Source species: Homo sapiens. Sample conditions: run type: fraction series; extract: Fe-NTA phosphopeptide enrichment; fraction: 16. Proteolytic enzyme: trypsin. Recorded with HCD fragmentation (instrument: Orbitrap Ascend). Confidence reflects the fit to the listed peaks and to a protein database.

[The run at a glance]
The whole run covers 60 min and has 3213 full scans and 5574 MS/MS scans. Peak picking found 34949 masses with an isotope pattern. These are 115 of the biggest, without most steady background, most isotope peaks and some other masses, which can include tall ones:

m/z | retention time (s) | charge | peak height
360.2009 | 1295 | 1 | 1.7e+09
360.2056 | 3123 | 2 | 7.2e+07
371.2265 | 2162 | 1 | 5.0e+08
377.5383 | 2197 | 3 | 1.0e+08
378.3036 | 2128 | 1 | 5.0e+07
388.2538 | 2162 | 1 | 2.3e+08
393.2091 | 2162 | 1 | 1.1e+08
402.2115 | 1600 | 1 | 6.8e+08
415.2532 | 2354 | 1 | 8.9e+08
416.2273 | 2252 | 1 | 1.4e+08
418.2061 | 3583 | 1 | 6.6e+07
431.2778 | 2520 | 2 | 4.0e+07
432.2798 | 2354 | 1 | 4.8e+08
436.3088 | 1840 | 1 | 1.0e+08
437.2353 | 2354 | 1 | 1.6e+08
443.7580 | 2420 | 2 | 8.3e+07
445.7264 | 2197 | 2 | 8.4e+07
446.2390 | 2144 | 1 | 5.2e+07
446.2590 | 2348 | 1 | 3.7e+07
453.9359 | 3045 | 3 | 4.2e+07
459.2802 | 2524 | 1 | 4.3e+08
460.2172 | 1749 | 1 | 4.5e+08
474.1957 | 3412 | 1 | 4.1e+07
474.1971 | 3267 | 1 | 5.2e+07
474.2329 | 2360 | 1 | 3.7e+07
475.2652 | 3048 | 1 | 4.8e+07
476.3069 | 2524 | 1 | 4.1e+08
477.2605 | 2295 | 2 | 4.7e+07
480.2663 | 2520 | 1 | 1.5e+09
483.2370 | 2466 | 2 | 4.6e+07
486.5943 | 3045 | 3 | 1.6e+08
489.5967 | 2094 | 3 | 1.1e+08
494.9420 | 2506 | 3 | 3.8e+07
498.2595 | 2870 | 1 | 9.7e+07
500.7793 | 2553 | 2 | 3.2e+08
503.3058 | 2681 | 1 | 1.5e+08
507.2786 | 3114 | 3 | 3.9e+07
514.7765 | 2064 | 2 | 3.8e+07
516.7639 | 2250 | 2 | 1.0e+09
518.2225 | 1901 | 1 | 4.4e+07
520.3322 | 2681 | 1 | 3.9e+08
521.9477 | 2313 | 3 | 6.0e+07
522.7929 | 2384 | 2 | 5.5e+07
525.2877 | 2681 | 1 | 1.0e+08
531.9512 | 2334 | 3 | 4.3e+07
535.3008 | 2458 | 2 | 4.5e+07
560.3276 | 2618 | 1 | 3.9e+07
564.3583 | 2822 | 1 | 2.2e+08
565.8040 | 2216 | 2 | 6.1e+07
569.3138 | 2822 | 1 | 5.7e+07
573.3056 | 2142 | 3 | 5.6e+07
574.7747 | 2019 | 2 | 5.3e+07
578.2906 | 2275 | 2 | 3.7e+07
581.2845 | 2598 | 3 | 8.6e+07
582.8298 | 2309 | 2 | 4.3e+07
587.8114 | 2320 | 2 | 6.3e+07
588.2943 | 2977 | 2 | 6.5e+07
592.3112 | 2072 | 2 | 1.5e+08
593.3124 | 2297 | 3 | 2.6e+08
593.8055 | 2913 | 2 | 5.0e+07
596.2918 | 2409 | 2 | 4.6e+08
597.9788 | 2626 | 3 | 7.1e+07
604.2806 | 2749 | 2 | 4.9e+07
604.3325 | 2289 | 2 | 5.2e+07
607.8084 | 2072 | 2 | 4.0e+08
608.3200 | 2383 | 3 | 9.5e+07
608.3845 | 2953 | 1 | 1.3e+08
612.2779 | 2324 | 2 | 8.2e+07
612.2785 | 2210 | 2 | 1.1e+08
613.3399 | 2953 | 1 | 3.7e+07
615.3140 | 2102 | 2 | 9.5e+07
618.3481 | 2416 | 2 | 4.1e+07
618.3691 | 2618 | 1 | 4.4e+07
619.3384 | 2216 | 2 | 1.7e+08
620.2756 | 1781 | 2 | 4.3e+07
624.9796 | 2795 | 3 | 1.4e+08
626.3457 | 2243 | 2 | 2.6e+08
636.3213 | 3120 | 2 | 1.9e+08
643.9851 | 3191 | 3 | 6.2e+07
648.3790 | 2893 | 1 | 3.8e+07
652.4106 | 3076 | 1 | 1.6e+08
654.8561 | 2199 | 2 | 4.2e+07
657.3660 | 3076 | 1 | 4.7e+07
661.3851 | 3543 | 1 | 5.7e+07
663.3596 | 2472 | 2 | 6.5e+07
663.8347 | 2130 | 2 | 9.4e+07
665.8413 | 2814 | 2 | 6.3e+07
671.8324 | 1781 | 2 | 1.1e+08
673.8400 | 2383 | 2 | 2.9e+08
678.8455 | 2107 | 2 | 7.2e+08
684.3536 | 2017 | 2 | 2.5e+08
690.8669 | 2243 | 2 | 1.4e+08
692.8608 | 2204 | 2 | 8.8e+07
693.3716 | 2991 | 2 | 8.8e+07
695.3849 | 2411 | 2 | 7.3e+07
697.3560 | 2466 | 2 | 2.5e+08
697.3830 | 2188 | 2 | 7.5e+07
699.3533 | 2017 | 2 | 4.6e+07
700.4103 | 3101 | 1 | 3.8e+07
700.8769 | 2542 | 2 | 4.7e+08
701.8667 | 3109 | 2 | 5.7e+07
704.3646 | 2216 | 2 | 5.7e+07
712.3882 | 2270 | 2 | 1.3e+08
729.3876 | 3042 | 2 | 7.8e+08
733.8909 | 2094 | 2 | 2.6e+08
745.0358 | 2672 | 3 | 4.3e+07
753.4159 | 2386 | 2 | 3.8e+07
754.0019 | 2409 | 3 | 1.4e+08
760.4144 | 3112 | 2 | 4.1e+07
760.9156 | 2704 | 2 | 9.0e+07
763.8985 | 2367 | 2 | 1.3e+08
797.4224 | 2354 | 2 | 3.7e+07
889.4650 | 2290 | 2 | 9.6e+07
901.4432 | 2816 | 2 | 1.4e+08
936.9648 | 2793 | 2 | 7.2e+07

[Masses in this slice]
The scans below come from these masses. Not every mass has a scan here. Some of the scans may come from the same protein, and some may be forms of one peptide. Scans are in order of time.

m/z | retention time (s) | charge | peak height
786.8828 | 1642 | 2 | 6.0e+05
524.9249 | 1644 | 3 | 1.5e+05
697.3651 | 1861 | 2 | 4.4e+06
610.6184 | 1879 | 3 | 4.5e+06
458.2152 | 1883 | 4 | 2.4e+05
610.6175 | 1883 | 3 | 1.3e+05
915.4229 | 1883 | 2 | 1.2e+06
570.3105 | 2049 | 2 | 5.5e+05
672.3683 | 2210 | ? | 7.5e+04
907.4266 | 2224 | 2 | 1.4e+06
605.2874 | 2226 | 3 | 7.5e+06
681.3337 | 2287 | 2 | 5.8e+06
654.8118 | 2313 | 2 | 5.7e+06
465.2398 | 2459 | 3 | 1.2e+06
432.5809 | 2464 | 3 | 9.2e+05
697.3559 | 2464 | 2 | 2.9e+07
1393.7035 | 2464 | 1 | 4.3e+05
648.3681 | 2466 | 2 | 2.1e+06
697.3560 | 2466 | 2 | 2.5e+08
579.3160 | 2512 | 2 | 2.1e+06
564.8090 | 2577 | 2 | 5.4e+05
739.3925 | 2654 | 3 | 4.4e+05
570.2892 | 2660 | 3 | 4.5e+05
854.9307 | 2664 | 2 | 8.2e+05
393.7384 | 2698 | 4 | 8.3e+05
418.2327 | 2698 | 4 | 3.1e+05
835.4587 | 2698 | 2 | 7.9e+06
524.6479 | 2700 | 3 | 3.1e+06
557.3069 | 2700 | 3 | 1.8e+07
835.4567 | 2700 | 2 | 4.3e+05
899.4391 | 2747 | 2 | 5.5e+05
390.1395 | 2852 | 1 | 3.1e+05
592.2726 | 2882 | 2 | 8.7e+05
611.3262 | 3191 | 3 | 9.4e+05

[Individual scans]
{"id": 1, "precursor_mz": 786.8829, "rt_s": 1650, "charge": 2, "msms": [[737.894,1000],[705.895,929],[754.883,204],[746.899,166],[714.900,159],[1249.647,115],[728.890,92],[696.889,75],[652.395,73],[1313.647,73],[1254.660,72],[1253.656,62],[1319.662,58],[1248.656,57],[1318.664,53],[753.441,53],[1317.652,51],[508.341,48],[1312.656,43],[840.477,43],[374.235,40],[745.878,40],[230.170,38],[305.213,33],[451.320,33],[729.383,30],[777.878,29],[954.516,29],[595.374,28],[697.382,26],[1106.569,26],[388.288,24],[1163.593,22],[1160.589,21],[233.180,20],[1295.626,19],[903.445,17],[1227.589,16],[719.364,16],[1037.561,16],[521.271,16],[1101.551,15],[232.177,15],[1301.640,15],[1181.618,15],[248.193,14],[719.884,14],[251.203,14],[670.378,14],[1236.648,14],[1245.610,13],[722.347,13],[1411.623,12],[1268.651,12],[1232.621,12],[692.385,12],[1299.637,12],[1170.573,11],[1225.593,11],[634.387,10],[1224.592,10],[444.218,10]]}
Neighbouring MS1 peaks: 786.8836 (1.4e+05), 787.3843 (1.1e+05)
Rank 1: [+304.2071]-S[+79.9663]M[+15.9949]NSTGSGK[+304.2071]
ID confidence: secure, 99%
Fragment matches: 305.213 -> tag ion, 444.218 -> a1, 451.320 -> y1, 508.341 -> y2, 521.271 -> b2-H3PO4, 595.374 -> y3, 634.387 -> y4-H2O, 652.395 -> y4, 722.347 -> b4-H3PO4, 737.894 -> parent-H3PO4²⁺, 753.441 -> y5, 754.883 -> parent-CH4SO²⁺, 777.878 -> parent-H2O²⁺, 840.477 -> y6, 954.516 -> y7, 1037.561 -> y8-CH4SO, 1101.551 -> y8

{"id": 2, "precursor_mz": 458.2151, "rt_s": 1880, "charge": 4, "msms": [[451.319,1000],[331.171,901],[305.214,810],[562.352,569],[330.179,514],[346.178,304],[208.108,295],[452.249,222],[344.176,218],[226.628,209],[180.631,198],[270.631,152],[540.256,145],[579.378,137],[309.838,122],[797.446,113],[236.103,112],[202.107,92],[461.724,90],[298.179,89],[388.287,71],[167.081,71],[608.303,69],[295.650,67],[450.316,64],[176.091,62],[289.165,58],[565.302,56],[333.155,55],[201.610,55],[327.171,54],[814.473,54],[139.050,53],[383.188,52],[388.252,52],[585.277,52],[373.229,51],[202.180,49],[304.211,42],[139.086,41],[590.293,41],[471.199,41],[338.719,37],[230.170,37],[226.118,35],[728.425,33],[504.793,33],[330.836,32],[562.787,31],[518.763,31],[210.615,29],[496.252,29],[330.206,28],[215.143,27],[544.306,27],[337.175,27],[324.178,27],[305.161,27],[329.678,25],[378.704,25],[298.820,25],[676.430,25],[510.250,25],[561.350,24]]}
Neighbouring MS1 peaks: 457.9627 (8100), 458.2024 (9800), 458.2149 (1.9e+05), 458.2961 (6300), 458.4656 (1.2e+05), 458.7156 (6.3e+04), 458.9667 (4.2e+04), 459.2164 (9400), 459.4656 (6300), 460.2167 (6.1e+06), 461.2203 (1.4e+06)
Rank 1: [+304.2071]-M[+15.9949]SS[+79.9663]PPSS[+79.9663]PQK[+304.2071]
ID confidence: favoured, 80%
Close rivals: [+304.2071]-M[+15.9949]S[+79.9663]SPPSS[+79.9663]PQK[+304.2071] - outside chance, 10%; [+304.2071]-M[+15.9949]SS[+79.9663]PPS[+79.9663]SPQK[+304.2071] - outside chance, 5%
The peaks do not settle the modification site.
Fragment matches for the leading candidate: 305.214 -> tag ion, 330.206 -> y3-NH3²⁺, 338.719 -> y3²⁺, 373.229 -> y4-H3PO4²⁺, 451.319 -> y1, 452.249 -> b1, 562.352 -> y2-NH3, 562.787 -> y7²⁺, 579.378 -> y2, 608.303 -> b3-H3PO4, 676.430 -> y3

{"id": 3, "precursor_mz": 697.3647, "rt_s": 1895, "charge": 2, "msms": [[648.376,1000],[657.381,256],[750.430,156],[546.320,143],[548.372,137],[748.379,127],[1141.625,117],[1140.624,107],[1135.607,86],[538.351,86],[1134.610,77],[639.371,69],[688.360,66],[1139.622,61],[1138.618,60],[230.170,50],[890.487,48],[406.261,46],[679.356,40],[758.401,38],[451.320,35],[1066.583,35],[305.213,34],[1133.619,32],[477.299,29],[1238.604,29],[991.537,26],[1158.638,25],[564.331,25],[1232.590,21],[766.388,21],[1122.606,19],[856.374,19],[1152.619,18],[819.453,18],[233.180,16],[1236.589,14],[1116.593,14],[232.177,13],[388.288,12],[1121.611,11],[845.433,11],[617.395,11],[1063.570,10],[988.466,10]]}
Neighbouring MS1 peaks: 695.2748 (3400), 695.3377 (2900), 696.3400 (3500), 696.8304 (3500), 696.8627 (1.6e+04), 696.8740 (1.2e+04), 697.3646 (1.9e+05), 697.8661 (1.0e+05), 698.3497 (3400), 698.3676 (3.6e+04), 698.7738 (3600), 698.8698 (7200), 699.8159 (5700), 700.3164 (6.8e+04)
Rank 1: [+304.2071]-TAS[+79.9663]PDSK[+304.2071]
ID confidence: favoured, 80%
Fragment matches: 305.213 -> tag ion, 406.261 -> b1, 451.320 -> y1, 477.299 -> b2, 538.351 -> y2, 546.320 -> b3-H3PO4, 648.376 -> parent-H3PO4²⁺, 688.360 -> parent-H2O²⁺, 750.430 -> y4, 758.401 -> b5-H3PO4, 819.453 -> y5-H3PO4, 845.433 -> b6-H3PO4, 856.374 -> b5, 890.487 -> y6-H3PO4, 988.466 -> y6

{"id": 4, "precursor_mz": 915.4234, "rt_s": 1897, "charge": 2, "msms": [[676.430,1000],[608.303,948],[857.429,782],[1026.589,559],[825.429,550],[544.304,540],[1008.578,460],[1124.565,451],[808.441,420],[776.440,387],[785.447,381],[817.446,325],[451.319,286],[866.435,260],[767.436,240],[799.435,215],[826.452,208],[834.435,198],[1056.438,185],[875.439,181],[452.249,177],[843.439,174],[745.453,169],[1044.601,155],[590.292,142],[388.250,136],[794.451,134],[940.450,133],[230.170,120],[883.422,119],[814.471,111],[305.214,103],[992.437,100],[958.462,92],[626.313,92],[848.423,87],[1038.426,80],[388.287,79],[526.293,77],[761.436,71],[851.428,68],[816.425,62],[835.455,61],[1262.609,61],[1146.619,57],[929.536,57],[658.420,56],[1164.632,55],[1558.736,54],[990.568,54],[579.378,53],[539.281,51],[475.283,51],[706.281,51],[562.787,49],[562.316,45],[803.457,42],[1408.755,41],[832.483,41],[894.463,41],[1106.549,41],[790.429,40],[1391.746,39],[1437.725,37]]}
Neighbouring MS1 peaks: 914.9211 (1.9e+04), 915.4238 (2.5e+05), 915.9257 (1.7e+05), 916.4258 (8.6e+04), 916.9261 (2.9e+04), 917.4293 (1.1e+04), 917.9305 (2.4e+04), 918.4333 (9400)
Rank 1: [+304.2071]-M[+15.9949]SS[+79.9663]PPSS[+79.9663]PQK[+304.2071]
ID confidence: secure, 98%
Fragment matches: 305.214 -> tag ion, 451.319 -> y1, 452.249 -> b1, 475.283 -> b2-CH4SO, 539.281 -> b2, 562.787 -> y7²⁺, 579.378 -> y2, 608.303 -> b3-H3PO4, 658.420 -> y3-H2O, 676.430 -> y3, 706.281 -> b3, 745.453 -> y4-H3PO4, 832.483 -> y5-H3PO4, 866.435 -> parent-H3PO4²⁺, 883.422 -> parent-CH4SO²⁺, 929.536 -> y6-H3PO4, 1026.589 -> y7-H3PO4, 1056.438 -> b7-H3PO4, 1106.549 -> y7-H2O, 1124.565 -> y7

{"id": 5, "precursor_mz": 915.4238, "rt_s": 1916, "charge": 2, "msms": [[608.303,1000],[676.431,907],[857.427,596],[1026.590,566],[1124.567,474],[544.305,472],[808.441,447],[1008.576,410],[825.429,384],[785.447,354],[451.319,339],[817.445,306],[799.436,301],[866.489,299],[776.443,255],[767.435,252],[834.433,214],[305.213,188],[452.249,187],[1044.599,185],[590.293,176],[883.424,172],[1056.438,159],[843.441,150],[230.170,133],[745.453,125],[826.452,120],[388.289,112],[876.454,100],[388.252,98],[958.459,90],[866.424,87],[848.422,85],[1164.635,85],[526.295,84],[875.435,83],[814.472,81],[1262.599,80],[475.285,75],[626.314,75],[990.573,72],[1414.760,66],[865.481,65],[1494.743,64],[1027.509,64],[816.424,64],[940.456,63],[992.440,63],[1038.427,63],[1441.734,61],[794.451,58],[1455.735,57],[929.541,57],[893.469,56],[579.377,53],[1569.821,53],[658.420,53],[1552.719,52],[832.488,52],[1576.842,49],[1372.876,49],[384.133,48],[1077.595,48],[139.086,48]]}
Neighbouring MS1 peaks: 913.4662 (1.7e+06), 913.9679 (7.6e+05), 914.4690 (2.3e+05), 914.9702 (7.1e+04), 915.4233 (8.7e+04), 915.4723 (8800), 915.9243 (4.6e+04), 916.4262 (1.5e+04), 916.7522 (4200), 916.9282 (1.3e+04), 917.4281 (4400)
The same precursor as scan 4 and at about the same time. Recurring here: that scan's b1, y1, y2, y3 and y7.
Rank 1: [+304.2071]-M[+15.9949]SS[+79.9663]PPSS[+79.9663]PQK[+304.2071]
ID confidence: probable, 95%
Fragment matches: 305.213 -> tag ion, 451.319 -> y1, 452.249 -> b1, 475.285 -> b2-CH4SO, 579.377 -> y2, 608.303 -> b3-H3PO4, 658.420 -> y3-H2O, 676.431 -> y3, 745.453 -> y4-H3PO4, 832.488 -> y5-H3PO4, 883.424 -> parent-CH4SO²⁺, 929.541 -> y6-H3PO4, 1026.590 -> y7-H3PO4, 1027.509 -> y6, 1056.438 -> b7-H3PO4, 1124.567 -> y7

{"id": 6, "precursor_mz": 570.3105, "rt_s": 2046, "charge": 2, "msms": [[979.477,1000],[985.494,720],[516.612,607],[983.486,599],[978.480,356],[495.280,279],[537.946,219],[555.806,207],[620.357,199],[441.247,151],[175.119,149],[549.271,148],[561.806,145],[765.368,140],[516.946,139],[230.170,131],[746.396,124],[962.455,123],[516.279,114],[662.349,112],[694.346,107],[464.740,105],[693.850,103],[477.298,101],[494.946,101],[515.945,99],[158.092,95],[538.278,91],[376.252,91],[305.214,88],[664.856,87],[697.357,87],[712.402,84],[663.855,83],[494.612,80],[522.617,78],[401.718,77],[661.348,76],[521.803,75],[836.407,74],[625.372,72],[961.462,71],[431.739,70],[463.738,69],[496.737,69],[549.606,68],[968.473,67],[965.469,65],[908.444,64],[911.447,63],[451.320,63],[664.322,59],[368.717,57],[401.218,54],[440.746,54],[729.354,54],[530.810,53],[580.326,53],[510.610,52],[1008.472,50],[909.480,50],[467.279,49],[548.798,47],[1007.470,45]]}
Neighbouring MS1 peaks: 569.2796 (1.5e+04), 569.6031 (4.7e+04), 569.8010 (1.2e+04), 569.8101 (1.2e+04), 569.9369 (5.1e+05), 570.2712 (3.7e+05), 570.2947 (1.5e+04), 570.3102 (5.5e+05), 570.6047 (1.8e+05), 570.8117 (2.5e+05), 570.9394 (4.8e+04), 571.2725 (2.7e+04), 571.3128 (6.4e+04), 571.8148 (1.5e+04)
Rank 1: none found

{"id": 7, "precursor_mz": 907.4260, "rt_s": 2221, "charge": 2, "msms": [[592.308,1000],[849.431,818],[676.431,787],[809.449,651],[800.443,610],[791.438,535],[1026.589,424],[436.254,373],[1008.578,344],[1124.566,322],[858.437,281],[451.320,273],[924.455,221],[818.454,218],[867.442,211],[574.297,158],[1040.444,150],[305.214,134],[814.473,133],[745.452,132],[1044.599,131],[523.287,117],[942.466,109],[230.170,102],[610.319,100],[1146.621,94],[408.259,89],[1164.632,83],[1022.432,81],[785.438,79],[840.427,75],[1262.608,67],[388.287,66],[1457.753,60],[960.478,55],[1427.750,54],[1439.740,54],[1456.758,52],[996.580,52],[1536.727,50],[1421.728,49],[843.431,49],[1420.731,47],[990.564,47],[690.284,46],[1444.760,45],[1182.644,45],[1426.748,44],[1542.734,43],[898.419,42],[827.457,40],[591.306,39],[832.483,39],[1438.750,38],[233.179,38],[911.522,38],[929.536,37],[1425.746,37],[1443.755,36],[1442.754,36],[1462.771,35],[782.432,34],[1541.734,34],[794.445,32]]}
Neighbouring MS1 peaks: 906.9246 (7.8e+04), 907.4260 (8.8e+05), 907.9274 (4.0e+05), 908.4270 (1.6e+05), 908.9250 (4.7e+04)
Against scan 4, this peptide measures about 15.99 Da lighter. Recurring here: that scan's y1, y3 and y7. Shifted by that mass: that scan's b1 to 436.254, b2 to 523.287, b3 to 690.284.
Rank 1: [+304.2071]-MSS[+79.9663]PPSS[+79.9663]PQK[+304.2071]
ID confidence: secure, 99%
Fragment matches: 305.214 -> tag ion, 408.259 -> a1, 436.254 -> b1, 451.320 -> y1, 523.287 -> b2, 592.308 -> b3-H3PO4, 676.431 -> y3, 690.284 -> b3, 745.452 -> y4-H3PO4, 832.483 -> y5-H3PO4, 843.431 -> y4, 858.437 -> parent-H3PO4²⁺, 898.419 -> parent-H2O²⁺, 929.536 -> y6-H3PO4, 1026.589 -> y7-H3PO4, 1040.444 -> b7-H3PO4, 1124.566 -> y7

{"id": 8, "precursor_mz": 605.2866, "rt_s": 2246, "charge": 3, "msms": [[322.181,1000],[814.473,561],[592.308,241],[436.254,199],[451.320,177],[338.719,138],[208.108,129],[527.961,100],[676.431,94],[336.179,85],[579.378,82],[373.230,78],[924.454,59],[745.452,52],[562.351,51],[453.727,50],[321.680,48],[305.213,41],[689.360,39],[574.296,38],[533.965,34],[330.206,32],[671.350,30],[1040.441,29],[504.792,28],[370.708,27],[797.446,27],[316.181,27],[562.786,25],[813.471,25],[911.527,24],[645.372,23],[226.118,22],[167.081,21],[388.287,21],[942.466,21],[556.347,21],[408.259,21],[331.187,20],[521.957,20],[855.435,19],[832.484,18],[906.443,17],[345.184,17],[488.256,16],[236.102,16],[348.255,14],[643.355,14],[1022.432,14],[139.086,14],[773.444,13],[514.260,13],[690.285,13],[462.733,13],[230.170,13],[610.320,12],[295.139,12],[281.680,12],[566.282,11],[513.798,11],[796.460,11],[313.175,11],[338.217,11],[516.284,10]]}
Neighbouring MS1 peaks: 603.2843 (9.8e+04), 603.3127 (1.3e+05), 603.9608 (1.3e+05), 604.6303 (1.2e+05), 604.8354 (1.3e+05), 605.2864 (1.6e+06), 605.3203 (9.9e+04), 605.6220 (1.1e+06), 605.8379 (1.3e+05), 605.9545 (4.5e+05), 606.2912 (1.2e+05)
Same neutral mass as scan 7, at another charge and at about the same time. Recurring here: scan 7's b1, b3, y1 and y3.
Rank 1: [+304.2071]-MSS[+79.9663]PPSS[+79.9663]PQK[+304.2071]
ID confidence: probable, 85%
Close rivals: [+304.2071]-MS[+79.9663]SPPSS[+79.9663]PQK[+304.2071] - outside chance, 15%
The peaks do not settle the modification site.
Fragment matches for the leading candidate: 281.680 -> y2-NH3²⁺, 305.213 -> tag ion, 330.206 -> y3-NH3²⁺, 338.719 -> y3²⁺, 373.230 -> y4-H3PO4²⁺, 408.259 -> a1, 436.254 -> b1, 451.320 -> y1, 513.798 -> y7-H3PO4²⁺, 514.260 -> y6²⁺, 562.351 -> y2-NH3, 562.786 -> y7²⁺, 579.378 -> y2, 592.308 -> b3-H3PO4, 676.431 -> y3, 689.360 -> b4-H3PO4, 690.285 -> b3, 745.452 -> y4-H3PO4, 832.484 -> y5-H3PO4, 1040.441 -> b7-H3PO4

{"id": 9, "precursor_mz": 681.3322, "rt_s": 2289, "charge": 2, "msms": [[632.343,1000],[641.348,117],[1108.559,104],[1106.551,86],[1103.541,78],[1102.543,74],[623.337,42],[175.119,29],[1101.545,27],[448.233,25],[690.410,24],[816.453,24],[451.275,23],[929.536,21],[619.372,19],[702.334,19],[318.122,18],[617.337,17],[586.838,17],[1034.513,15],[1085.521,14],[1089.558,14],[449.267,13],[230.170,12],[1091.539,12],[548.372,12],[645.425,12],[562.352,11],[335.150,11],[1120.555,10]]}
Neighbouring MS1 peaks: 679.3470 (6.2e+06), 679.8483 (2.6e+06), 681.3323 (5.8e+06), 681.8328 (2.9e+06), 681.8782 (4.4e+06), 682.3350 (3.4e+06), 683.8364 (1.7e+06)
Rank 1: [+304.2071]-GSLGAGS[+79.9663]LC[+57.0215]R
ID confidence: secure, 99%
Fragment matches: 175.119 -> y1, 318.122 -> y2-NH3, 335.150 -> y2, 448.233 -> y3, 449.267 -> b2, 562.352 -> b3, 619.372 -> b4, 632.343 -> parent-H3PO4²⁺, 690.410 -> b5, 702.334 -> y7-H3PO4, 816.453 -> b7-H3PO4, 929.536 -> b8-H3PO4, 1089.558 -> b9-H3PO4

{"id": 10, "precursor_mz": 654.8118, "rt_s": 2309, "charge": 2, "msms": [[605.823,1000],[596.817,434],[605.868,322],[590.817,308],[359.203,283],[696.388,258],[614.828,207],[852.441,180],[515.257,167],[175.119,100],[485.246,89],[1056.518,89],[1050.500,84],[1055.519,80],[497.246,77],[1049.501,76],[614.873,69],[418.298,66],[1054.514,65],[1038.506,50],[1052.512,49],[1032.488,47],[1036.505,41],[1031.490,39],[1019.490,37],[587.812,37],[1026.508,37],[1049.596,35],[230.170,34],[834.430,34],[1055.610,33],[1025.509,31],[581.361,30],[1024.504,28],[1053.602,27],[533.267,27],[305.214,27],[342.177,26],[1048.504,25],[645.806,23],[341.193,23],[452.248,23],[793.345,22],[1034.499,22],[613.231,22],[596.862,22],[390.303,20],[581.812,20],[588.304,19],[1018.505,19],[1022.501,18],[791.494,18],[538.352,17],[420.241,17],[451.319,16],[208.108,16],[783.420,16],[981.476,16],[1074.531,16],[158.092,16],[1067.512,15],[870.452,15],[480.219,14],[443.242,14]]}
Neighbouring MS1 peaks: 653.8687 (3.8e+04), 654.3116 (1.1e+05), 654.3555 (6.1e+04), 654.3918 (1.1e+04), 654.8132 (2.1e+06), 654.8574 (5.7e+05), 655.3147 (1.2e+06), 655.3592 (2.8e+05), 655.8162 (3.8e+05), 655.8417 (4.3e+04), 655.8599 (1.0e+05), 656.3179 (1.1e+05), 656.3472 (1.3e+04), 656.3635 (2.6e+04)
Rank 1: [+304.2071]-LYDSS[+79.9663]PSR
ID confidence: secure, 98%
Fragment matches: 158.092 -> y1-NH3, 175.119 -> y1, 305.214 -> tag ion, 341.193 -> y3-H2O, 342.177 -> y3-NH3, 359.203 -> y3, 390.303 -> a1, 418.298 -> b1, 515.257 -> y5-H3PO4, 581.361 -> b2, 605.823 -> parent-H3PO4²⁺, 613.231 -> y5, 645.806 -> parent-H2O²⁺, 696.388 -> b3, 783.420 -> b4, 793.345 -> y7-H3PO4, 852.441 -> b5-H3PO4

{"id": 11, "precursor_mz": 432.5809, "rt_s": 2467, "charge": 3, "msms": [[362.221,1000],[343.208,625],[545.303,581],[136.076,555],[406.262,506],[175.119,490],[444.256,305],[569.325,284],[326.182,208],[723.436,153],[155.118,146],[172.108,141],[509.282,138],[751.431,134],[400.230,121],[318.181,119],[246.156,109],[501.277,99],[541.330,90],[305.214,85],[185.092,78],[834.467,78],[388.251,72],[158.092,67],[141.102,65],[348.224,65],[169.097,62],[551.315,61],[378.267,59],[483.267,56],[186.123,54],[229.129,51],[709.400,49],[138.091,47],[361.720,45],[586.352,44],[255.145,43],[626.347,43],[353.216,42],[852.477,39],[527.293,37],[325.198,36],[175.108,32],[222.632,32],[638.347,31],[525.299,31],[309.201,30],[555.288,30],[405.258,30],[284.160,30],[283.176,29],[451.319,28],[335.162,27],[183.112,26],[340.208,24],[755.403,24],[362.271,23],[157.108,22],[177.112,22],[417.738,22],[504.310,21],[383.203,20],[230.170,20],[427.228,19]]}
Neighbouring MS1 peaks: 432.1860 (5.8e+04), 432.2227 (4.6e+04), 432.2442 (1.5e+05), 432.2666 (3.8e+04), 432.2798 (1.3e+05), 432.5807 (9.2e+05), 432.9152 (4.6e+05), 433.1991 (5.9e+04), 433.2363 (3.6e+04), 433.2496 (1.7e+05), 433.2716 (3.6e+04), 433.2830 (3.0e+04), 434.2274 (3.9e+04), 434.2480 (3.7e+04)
Rank 1: [+304.2071]-TYS[-18.0106]LTTPAR
ID confidence: probable, 85%
Fragment matches: 136.076 -> Y immonium, 141.102 -> internal PA-CO, 155.118 -> internal S[-18.0106]L-CO, 157.108 -> y1-H2O, 158.092 -> y1-NH3, 169.097 -> internal PA, 172.108 -> y3²⁺, 175.119 -> y1, 183.112 -> internal S[-18.0106]L, 222.632 -> y4²⁺, 229.129 -> y2-NH3, 246.156 -> y2, 284.160 -> internal S[-18.0106]LT, 305.214 -> tag ion, 325.198 -> y3-H2O, 326.182 -> y3-NH3, 343.208 -> y3, 378.267 -> a1, 406.262 -> b1, 427.228 -> y4-NH3, 444.256 -> y4, 527.293 -> y5-H2O, 541.330 -> a2, 545.303 -> y5, 551.315 -> b2-H2O, 569.325 -> b2, 638.347 -> b3, 709.400 -> y7-H2O, 723.436 -> a4, 751.431 -> b4, 834.467 -> b5-H2O, 852.477 -> b5

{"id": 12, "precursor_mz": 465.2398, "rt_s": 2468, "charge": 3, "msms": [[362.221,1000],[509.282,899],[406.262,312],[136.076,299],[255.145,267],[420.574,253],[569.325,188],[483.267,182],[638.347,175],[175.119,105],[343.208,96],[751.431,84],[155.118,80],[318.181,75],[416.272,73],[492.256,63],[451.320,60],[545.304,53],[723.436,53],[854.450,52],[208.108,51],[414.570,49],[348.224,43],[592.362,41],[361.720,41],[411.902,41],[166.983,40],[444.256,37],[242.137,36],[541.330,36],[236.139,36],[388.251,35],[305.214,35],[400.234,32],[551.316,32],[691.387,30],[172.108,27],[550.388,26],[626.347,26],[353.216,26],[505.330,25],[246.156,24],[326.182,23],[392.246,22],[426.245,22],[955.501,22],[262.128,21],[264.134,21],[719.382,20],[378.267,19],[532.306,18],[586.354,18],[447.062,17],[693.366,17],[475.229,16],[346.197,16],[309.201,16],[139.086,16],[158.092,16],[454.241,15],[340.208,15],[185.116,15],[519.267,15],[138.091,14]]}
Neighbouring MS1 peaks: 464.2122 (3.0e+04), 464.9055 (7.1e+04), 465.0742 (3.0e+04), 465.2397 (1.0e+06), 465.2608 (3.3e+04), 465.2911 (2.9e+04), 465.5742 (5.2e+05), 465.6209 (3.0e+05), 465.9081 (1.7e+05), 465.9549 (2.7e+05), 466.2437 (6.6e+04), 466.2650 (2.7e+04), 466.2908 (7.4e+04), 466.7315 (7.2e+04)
Compared with scan 11, the neutral mass is about 97.98 Da heavier. The peaks in common include scan 11's b1, b2, y1, y2, y3, y3²⁺, y4 and y5.
Rank 1: [+304.2071]-TYS[+79.9663]LTTPAR
ID confidence: secure, 98%
Fragment matches: 136.076 -> Y immonium, 158.092 -> y1-NH3, 172.108 -> y3²⁺, 175.119 -> y1, 246.156 -> y2, 305.214 -> tag ion, 326.182 -> y3-NH3, 343.208 -> y3, 378.267 -> a1, 406.262 -> b1, 426.245 -> y4-H2O, 444.256 -> y4, 541.330 -> a2, 545.304 -> y5, 551.316 -> b2-H2O, 569.325 -> b2, 638.347 -> b3-H3PO4, 751.431 -> b4-H3PO4

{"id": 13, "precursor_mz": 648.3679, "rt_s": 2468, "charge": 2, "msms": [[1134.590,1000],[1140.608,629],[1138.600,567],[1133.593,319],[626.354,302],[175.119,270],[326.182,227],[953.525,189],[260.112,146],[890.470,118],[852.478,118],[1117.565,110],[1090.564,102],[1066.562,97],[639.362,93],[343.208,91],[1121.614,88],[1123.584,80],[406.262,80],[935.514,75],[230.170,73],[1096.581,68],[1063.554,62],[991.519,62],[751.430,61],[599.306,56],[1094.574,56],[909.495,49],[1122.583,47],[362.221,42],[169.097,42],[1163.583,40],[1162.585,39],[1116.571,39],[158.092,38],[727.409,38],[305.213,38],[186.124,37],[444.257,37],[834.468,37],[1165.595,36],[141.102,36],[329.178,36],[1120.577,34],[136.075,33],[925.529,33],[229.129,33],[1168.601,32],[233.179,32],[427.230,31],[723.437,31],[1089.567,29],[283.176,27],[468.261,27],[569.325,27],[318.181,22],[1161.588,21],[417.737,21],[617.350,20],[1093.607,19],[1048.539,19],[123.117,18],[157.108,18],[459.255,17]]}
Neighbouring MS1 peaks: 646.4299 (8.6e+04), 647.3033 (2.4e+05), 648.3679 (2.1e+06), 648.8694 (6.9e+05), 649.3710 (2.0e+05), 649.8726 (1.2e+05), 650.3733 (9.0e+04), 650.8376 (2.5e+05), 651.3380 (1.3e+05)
The same neutral mass as scan 11, in a different charge state and at about the same time. The peaks in common include scan 11's b1, b2, b4, b5, y1, y3 and y4.
Rank 1: [+304.2071]-TYS[-18.0106]LTTPAR
ID confidence: favoured, 80%
Close rivals: [+304.2071]-TYSLT[-18.0106]TPAR - outside chance, 10%
The peaks do not settle the modification site.
Fragment matches for the leading candidate: 136.075 -> Y immonium, 157.108 -> y1-H2O, 158.092 -> y1-NH3, 175.119 -> y1, 229.129 -> y2-NH3, 305.213 -> tag ion, 326.182 -> y3-NH3, 343.208 -> y3, 406.262 -> b1, 427.230 -> y4-NH3, 444.257 -> y4, 569.325 -> b2, 639.362 -> parent-H2O²⁺, 723.437 -> a4, 727.409 -> y7, 751.430 -> b4, 834.468 -> b5-H2O, 852.478 -> b5, 890.470 -> y8, 925.529 -> a6, 935.514 -> b6-H2O, 953.525 -> b6, 1121.614 -> b8

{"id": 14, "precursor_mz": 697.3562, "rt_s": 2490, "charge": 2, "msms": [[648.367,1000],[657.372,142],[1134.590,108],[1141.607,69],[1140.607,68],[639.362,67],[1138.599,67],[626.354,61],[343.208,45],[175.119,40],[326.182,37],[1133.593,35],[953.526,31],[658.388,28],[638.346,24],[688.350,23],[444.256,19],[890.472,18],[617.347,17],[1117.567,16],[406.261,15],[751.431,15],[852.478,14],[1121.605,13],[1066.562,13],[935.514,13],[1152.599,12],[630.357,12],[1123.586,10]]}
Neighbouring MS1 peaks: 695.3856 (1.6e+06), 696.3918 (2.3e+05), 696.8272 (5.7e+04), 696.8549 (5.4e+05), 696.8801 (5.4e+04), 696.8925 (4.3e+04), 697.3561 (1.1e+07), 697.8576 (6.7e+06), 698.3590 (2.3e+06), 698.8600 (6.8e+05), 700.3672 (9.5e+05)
The same neutral mass as scan 12, at another charge and at about the same time. The peaks in common include scan 12's b1, y1, y3 and y4.
Rank 1: [+304.2071]-TYS[+79.9663]LTTPAR
ID confidence: secure, 98%
Fragment matches: 175.119 -> y1, 326.182 -> y3-NH3, 343.208 -> y3, 406.261 -> b1, 444.256 -> y4, 638.346 -> b3-H3PO4, 648.367 -> parent-H3PO4²⁺, 658.388 -> y6, 688.350 -> parent-H2O²⁺, 751.431 -> b4-H3PO4, 852.478 -> b5-H3PO4, 890.472 -> y8-H3PO4, 953.526 -> b6-H3PO4, 1121.605 -> b8-H3PO4

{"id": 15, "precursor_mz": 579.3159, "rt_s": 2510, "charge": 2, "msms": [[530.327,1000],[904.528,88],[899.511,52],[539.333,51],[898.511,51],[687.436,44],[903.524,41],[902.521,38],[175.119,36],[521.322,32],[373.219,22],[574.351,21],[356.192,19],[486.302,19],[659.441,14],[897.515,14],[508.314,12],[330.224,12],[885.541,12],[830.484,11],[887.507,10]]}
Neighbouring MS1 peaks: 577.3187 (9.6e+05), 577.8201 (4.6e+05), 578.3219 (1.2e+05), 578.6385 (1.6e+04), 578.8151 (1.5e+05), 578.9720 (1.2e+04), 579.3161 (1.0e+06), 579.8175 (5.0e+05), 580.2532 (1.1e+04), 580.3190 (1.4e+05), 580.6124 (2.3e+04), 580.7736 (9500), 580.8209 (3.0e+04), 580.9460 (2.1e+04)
Rank 1: not identified

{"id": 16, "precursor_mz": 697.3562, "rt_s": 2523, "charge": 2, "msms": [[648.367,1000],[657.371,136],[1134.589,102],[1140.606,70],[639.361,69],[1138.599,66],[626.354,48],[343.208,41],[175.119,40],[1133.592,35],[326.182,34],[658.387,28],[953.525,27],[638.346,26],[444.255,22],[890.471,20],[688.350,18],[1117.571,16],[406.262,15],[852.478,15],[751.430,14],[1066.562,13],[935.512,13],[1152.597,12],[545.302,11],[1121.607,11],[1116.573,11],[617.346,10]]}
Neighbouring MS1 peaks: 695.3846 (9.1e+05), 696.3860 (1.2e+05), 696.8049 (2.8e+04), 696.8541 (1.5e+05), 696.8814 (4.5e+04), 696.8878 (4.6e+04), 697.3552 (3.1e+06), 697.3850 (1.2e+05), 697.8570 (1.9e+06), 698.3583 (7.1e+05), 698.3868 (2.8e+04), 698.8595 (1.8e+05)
The same precursor as scan 14. Shared peaks include scan 14's b1, y1, y3, y4 and y6.
Rank 1: [+304.2071]-TYS[+79.9663]LTTPAR
ID confidence: secure, 98%
Fragment matches: 175.119 -> y1, 326.182 -> y3-NH3, 343.208 -> y3, 406.262 -> b1, 444.255 -> y4, 545.302 -> y5, 638.346 -> b3-H3PO4, 648.367 -> parent-H3PO4²⁺, 658.387 -> y6, 688.350 -> parent-H2O²⁺, 751.430 -> b4-H3PO4, 852.478 -> b5-H3PO4, 890.471 -> y8-H3PO4, 953.525 -> b6-H3PO4, 1121.607 -> b8-H3PO4

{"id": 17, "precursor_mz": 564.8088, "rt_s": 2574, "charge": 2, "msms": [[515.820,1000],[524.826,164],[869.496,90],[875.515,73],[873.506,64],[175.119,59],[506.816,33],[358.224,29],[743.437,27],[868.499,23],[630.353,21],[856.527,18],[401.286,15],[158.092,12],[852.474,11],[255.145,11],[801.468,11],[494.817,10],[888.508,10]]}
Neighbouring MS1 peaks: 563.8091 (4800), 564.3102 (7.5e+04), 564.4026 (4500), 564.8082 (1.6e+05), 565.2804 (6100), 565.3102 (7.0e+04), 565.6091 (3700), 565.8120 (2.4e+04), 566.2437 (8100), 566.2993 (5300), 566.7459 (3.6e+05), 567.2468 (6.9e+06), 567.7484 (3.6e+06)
Rank 1: [+304.2071]-AANS[+79.9663]LLR
ID confidence: secure, 99%
Fragment matches: 158.092 -> y1-NH3, 175.119 -> y1, 401.286 -> y3, 515.820 -> parent-H3PO4²⁺, 630.353 -> b4-H3PO4, 743.437 -> b5-H3PO4, 856.527 -> b6-H3PO4

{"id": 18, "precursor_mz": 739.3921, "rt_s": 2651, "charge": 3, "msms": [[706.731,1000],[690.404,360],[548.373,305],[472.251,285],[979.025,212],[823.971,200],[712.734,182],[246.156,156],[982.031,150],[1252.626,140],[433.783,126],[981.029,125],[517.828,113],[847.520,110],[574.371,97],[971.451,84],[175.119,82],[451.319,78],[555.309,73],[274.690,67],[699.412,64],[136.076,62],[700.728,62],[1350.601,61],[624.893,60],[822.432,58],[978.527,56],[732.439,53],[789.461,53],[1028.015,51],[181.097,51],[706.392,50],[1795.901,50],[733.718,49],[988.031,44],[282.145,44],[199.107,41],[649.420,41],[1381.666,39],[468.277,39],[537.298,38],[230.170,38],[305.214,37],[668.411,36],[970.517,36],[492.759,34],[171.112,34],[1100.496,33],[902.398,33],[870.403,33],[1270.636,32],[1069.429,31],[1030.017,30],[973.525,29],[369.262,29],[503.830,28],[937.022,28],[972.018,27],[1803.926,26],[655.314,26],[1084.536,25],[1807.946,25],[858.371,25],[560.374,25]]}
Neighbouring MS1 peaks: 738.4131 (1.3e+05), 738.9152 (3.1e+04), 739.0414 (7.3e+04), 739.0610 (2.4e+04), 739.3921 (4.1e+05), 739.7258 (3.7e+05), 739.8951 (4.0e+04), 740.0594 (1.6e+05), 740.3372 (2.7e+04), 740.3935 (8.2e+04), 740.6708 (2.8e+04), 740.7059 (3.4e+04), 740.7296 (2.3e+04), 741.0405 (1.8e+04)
Rank 1: [+304.2071]-K[+304.2071]EPAITSQNS[+79.9663]PEAR
ID confidence: secure, 99%
Fragment matches: 175.119 -> y1, 246.156 -> y2, 305.214 -> tag ion, 369.262 -> b1²⁺, 433.783 -> b2²⁺, 472.251 -> y4, 517.828 -> b4²⁺, 574.371 -> b5²⁺, 624.893 -> b6²⁺, 655.314 -> y6-H3PO4, 668.411 -> b7²⁺, 706.731 -> parent-H3PO4³⁺, 732.439 -> b8²⁺, 733.718 -> parent-NH3³⁺, 789.461 -> b9²⁺, 823.971 -> b10-H3PO4²⁺, 870.403 -> y8-H3PO4, 937.022 -> b12-H3PO4²⁺, 971.451 -> y9-H3PO4, 1069.429 -> y9, 1084.536 -> y10-H3PO4, 1252.626 -> y12-H3PO4, 1350.601 -> y12, 1381.666 -> y13-H3PO4

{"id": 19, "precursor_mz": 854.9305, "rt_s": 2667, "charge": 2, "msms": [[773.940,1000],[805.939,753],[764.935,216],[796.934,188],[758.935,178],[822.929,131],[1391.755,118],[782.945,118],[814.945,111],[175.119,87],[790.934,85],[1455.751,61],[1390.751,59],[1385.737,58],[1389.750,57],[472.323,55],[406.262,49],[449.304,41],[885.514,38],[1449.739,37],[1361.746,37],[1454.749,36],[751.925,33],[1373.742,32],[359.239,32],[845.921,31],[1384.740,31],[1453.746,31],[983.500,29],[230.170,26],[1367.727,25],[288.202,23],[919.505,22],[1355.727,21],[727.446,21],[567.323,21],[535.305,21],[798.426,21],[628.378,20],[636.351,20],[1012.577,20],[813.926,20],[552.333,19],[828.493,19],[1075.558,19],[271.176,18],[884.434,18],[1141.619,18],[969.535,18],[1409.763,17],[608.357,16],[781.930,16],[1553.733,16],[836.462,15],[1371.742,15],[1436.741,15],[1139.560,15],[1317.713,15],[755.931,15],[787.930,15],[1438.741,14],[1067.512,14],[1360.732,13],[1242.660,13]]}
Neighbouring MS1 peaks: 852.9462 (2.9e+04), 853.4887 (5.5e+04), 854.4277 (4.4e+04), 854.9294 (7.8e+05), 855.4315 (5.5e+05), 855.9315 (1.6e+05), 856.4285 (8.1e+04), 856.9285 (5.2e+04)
Rank 1: [+304.2071]-TETM[+15.9949]TVS[+79.9663]SLAIR
ID confidence: probable, 90%
Close rivals: [+304.2071]-TETM[+15.9949]TVSS[+79.9663]LAIR - outside chance, 10%
The peaks do not settle the modification site.
Fragment matches for the leading candidate: 175.119 -> y1, 271.176 -> y2-NH3, 288.202 -> y2, 359.239 -> y3, 406.262 -> b1, 472.323 -> y4, 535.305 -> b2, 608.357 -> a3, 628.378 -> y6-H3PO4, 636.351 -> b3, 727.446 -> y7-H3PO4, 805.939 -> parent-H3PO4²⁺, 822.929 -> parent-CH4SO²⁺, 828.493 -> y8-H3PO4, 845.921 -> parent-H2O²⁺, 884.434 -> b5, 919.505 -> b6-CH4SO, 983.500 -> b6, 1139.560 -> b8-H3PO4

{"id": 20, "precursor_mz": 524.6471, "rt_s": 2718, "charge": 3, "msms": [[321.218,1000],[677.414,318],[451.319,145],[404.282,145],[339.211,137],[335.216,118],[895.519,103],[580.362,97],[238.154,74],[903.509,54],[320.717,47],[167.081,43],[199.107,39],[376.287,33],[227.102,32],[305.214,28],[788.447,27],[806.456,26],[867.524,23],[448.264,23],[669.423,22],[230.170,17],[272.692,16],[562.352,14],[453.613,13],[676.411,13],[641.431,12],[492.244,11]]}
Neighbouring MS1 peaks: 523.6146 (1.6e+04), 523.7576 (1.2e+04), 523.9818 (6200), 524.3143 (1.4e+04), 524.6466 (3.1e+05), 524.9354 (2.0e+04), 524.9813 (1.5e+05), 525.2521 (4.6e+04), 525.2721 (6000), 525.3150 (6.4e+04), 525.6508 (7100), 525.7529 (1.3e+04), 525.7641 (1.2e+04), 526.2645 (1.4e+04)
Rank 1: [+304.2071]-VVS[-18.0106]PPEPEK[+304.2071]
ID confidence: probable, 85%
Fragment matches: 167.081 -> internal S[-18.0106]P, 199.107 -> internal PE-CO, 227.102 -> internal PE, 305.214 -> tag ion, 339.211 -> y3²⁺, 376.287 -> a1, 404.282 -> b1, 451.319 -> y1, 562.352 -> y2-H2O, 580.362 -> y2, 641.431 -> a4, 669.423 -> b4, 677.414 -> y3, 788.447 -> y4-H2O, 806.456 -> y4, 867.524 -> a6, 895.519 -> b6, 903.509 -> y5

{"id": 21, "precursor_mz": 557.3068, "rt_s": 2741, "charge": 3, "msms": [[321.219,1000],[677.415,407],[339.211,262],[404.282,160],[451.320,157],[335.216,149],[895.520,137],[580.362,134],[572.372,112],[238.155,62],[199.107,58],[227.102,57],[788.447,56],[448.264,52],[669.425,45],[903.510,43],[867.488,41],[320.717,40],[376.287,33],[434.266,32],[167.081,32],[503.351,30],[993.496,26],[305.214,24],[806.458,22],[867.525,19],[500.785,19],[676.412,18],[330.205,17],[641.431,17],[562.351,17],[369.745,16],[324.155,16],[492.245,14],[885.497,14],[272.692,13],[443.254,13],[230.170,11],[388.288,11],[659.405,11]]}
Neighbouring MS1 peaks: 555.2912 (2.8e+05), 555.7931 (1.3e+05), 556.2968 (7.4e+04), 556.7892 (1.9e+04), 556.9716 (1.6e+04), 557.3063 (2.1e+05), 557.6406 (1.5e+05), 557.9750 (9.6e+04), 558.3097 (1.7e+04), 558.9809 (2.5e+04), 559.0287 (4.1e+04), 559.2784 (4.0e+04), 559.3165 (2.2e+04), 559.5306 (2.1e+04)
Relative to scan 20, this peptide measures about 97.98 Da heavier. The peaks in common include that scan's b1, y1, y2, y3, y3²⁺, y4 and y5. Shifted by that mass: that scan's b6 to 993.496.
Rank 1: [+304.2071]-VVS[+79.9663]PPEPEK[+304.2071]
ID confidence: secure, 99%
Fragment matches: 199.107 -> internal PE-CO, 227.102 -> internal PE, 305.214 -> tag ion, 324.155 -> internal PPE, 330.205 -> y3-H2O²⁺, 339.211 -> y3²⁺, 376.287 -> a1, 404.282 -> b1, 443.254 -> y5-H2O²⁺, 451.320 -> y1, 500.785 -> y6²⁺, 503.351 -> b2, 562.351 -> y2-H2O, 572.372 -> b3-H3PO4, 580.362 -> y2, 659.405 -> y3-H2O, 669.425 -> b4-H3PO4, 677.415 -> y3, 788.447 -> y4-H2O, 806.458 -> y4, 885.497 -> y5-H2O, 895.520 -> b6-H3PO4, 903.510 -> y5, 993.496 -> b6

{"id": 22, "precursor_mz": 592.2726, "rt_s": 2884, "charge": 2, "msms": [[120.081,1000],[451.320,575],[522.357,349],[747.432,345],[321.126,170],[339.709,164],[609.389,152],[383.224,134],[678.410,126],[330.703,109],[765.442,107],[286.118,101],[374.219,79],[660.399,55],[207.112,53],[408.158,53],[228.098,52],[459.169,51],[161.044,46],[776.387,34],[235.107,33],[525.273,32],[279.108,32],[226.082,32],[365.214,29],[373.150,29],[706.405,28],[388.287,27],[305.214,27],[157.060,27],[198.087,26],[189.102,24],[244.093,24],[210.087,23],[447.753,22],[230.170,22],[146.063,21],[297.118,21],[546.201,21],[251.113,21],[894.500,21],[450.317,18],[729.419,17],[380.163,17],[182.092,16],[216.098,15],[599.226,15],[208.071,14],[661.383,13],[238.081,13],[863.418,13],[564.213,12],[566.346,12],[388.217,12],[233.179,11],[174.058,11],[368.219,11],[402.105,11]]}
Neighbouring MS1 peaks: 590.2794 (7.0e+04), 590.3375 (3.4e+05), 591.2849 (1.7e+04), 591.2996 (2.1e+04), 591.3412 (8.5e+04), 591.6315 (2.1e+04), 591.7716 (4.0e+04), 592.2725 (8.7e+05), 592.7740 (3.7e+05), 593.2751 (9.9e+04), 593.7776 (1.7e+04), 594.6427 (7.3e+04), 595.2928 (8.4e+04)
Rank 1: [+42.0106]-MFSS[+79.9663]SAK[+304.2071]
ID confidence: secure, 98%
Fragment matches: 120.081 -> F immonium, 146.063 -> a1, 174.058 -> b1, 207.112 -> internal FS-CO, 235.107 -> internal FS, 305.214 -> tag ion, 321.126 -> b2, 339.709 -> y4-H3PO4²⁺, 380.163 -> a3, 383.224 -> y5-H3PO4²⁺, 402.105 -> internal FSS[+79.9663], 408.158 -> b3, 451.320 -> y1, 522.357 -> y2, 564.213 -> b5-H3PO4, 609.389 -> y3, 678.410 -> y4-H3PO4, 765.442 -> y5-H3PO4, 776.387 -> y4, 863.418 -> y5

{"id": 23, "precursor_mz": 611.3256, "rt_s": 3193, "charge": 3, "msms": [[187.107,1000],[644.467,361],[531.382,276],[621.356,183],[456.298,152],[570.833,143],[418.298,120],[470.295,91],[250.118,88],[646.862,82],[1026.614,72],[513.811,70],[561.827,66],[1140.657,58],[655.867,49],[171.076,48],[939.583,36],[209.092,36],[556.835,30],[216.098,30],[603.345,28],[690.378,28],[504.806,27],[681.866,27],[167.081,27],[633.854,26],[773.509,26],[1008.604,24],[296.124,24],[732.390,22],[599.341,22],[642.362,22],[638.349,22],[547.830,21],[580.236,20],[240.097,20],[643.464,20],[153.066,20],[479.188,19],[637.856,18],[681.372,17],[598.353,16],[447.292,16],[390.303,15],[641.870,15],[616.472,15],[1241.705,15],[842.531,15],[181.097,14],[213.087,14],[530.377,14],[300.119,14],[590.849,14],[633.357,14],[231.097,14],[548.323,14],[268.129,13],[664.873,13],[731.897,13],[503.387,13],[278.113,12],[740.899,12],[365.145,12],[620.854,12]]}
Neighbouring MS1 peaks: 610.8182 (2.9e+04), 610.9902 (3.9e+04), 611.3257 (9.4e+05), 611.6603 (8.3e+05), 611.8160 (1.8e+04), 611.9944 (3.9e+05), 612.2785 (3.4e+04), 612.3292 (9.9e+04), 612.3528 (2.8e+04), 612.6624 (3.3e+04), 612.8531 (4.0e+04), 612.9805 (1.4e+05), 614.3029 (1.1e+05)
Rank 1: [+304.2071]-LIIES[-18.0106]PSNTSSTEPA
ID confidence: probable, 85%
Fragment matches: 167.081 -> internal S[-18.0106]P, 187.107 -> y2, 213.087 -> internal TE-H2O, 216.098 -> internal NT, 231.097 -> internal TE, 278.113 -> internal ES[-18.0106]P-H2O, 296.124 -> internal ES[-18.0106]P, 390.303 -> a1, 418.298 -> b1, 503.387 -> a2, 531.382 -> b2, 616.472 -> a3, 644.467 -> b3, 773.509 -> b4, 842.531 -> b5, 939.583 -> b6, 1008.604 -> b7-H2O, 1026.614 -> b7, 1140.657 -> b8, 1241.705 -> b9

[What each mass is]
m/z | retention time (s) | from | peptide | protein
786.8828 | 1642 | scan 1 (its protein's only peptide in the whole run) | [+304.2071]-S[+79.9663]M[+15.9949]NSTGSGK[+304.2071] | ITPRID2 (rests on one peptide)
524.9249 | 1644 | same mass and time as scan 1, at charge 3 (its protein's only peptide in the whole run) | [+304.2071]-S[+79.9663]M[+15.9949]NSTGSGK[+304.2071] | ITPRID2 (rests on one peptide)
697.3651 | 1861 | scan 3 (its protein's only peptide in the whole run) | [+304.2071]-TAS[+79.9663]PDSK[+304.2071] (uncertain) | PSD3, if the peptide is right (rests on one peptide)
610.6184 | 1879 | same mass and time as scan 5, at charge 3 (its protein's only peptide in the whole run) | [+304.2071]-M[+15.9949]SS[+79.9663]PPSS[+79.9663]PQK[+304.2071] | FNDC3A (rests on one peptide)
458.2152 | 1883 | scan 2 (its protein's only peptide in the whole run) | [+304.2071]-M[+15.9949]SS[+79.9663]PPSS[+79.9663]PQK[+304.2071] (site uncertain) | FNDC3A (rests on one peptide)
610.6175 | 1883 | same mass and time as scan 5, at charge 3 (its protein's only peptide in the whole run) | [+304.2071]-M[+15.9949]SS[+79.9663]PPSS[+79.9663]PQK[+304.2071] | FNDC3A (rests on one peptide)
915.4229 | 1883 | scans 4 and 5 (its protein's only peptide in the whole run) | [+304.2071]-M[+15.9949]SS[+79.9663]PPSS[+79.9663]PQK[+304.2071] | FNDC3A (rests on one peptide)
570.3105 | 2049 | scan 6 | unassigned | -
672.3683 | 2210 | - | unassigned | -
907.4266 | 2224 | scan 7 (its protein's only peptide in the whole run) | [+304.2071]-MSS[+79.9663]PPSS[+79.9663]PQK[+304.2071] | FNDC3A (rests on one peptide)
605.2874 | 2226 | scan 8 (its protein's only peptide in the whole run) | [+304.2071]-MSS[+79.9663]PPSS[+79.9663]PQK[+304.2071] (site uncertain) | FNDC3A (rests on one peptide)
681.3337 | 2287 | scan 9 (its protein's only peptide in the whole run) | [+304.2071]-GSLGAGS[+79.9663]LC[+57.0215]R | PARD6G (rests on one peptide)
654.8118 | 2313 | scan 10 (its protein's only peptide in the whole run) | [+304.2071]-LYDSS[+79.9663]PSR | ZC3H12C (rests on one peptide)
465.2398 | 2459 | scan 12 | [+304.2071]-TYS[+79.9663]LTTPAR | IRS2
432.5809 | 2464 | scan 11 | [+304.2071]-TYS[-18.0106]LTTPAR | IRS2
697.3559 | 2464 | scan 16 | [+304.2071]-TYS[+79.9663]LTTPAR | IRS2
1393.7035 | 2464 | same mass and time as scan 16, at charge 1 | [+304.2071]-TYS[+79.9663]LTTPAR | IRS2
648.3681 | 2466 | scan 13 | [+304.2071]-TYS[-18.0106]LTTPAR (site uncertain) | IRS2
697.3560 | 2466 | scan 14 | [+304.2071]-TYS[+79.9663]LTTPAR | IRS2
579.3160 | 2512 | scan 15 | unassigned | -
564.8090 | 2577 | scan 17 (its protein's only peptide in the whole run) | [+304.2071]-AANS[+79.9663]LLR | GNL1 (rests on one peptide)
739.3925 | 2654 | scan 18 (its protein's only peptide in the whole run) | [+304.2071]-K[+304.2071]EPAITSQNS[+79.9663]PEAR | TCEA1 (rests on one peptide)
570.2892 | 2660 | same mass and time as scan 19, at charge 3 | [+304.2071]-TETM[+15.9949]TVS[+79.9663]SLAIR (site uncertain) | EPB41L1
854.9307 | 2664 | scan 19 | [+304.2071]-TETM[+15.9949]TVS[+79.9663]SLAIR (site uncertain) | EPB41L1
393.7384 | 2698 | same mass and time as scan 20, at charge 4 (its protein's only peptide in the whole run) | [+304.2071]-VVS[-18.0106]PPEPEK[+304.2071] | CCAR2 (rests on one peptide)
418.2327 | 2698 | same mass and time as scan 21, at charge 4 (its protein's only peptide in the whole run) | [+304.2071]-VVS[+79.9663]PPEPEK[+304.2071] | CCAR2 (rests on one peptide)
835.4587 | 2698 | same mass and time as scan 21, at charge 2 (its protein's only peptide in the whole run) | [+304.2071]-VVS[+79.9663]PPEPEK[+304.2071] | CCAR2 (rests on one peptide)
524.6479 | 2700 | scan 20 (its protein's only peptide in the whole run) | [+304.2071]-VVS[-18.0106]PPEPEK[+304.2071] | CCAR2 (rests on one peptide)
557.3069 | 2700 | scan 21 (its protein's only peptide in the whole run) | [+304.2071]-VVS[+79.9663]PPEPEK[+304.2071] | CCAR2 (rests on one peptide)
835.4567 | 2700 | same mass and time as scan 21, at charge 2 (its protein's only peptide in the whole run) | [+304.2071]-VVS[+79.9663]PPEPEK[+304.2071] | CCAR2 (rests on one peptide)
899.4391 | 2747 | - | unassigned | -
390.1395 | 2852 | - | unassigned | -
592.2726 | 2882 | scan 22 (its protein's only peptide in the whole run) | [+42.0106]-MFSS[+79.9663]SAK[+304.2071] | RPS7 (rests on one peptide)
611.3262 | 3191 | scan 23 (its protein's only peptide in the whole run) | [+304.2071]-LIIES[-18.0106]PSNTSSTEPA | COIL (rests on one peptide)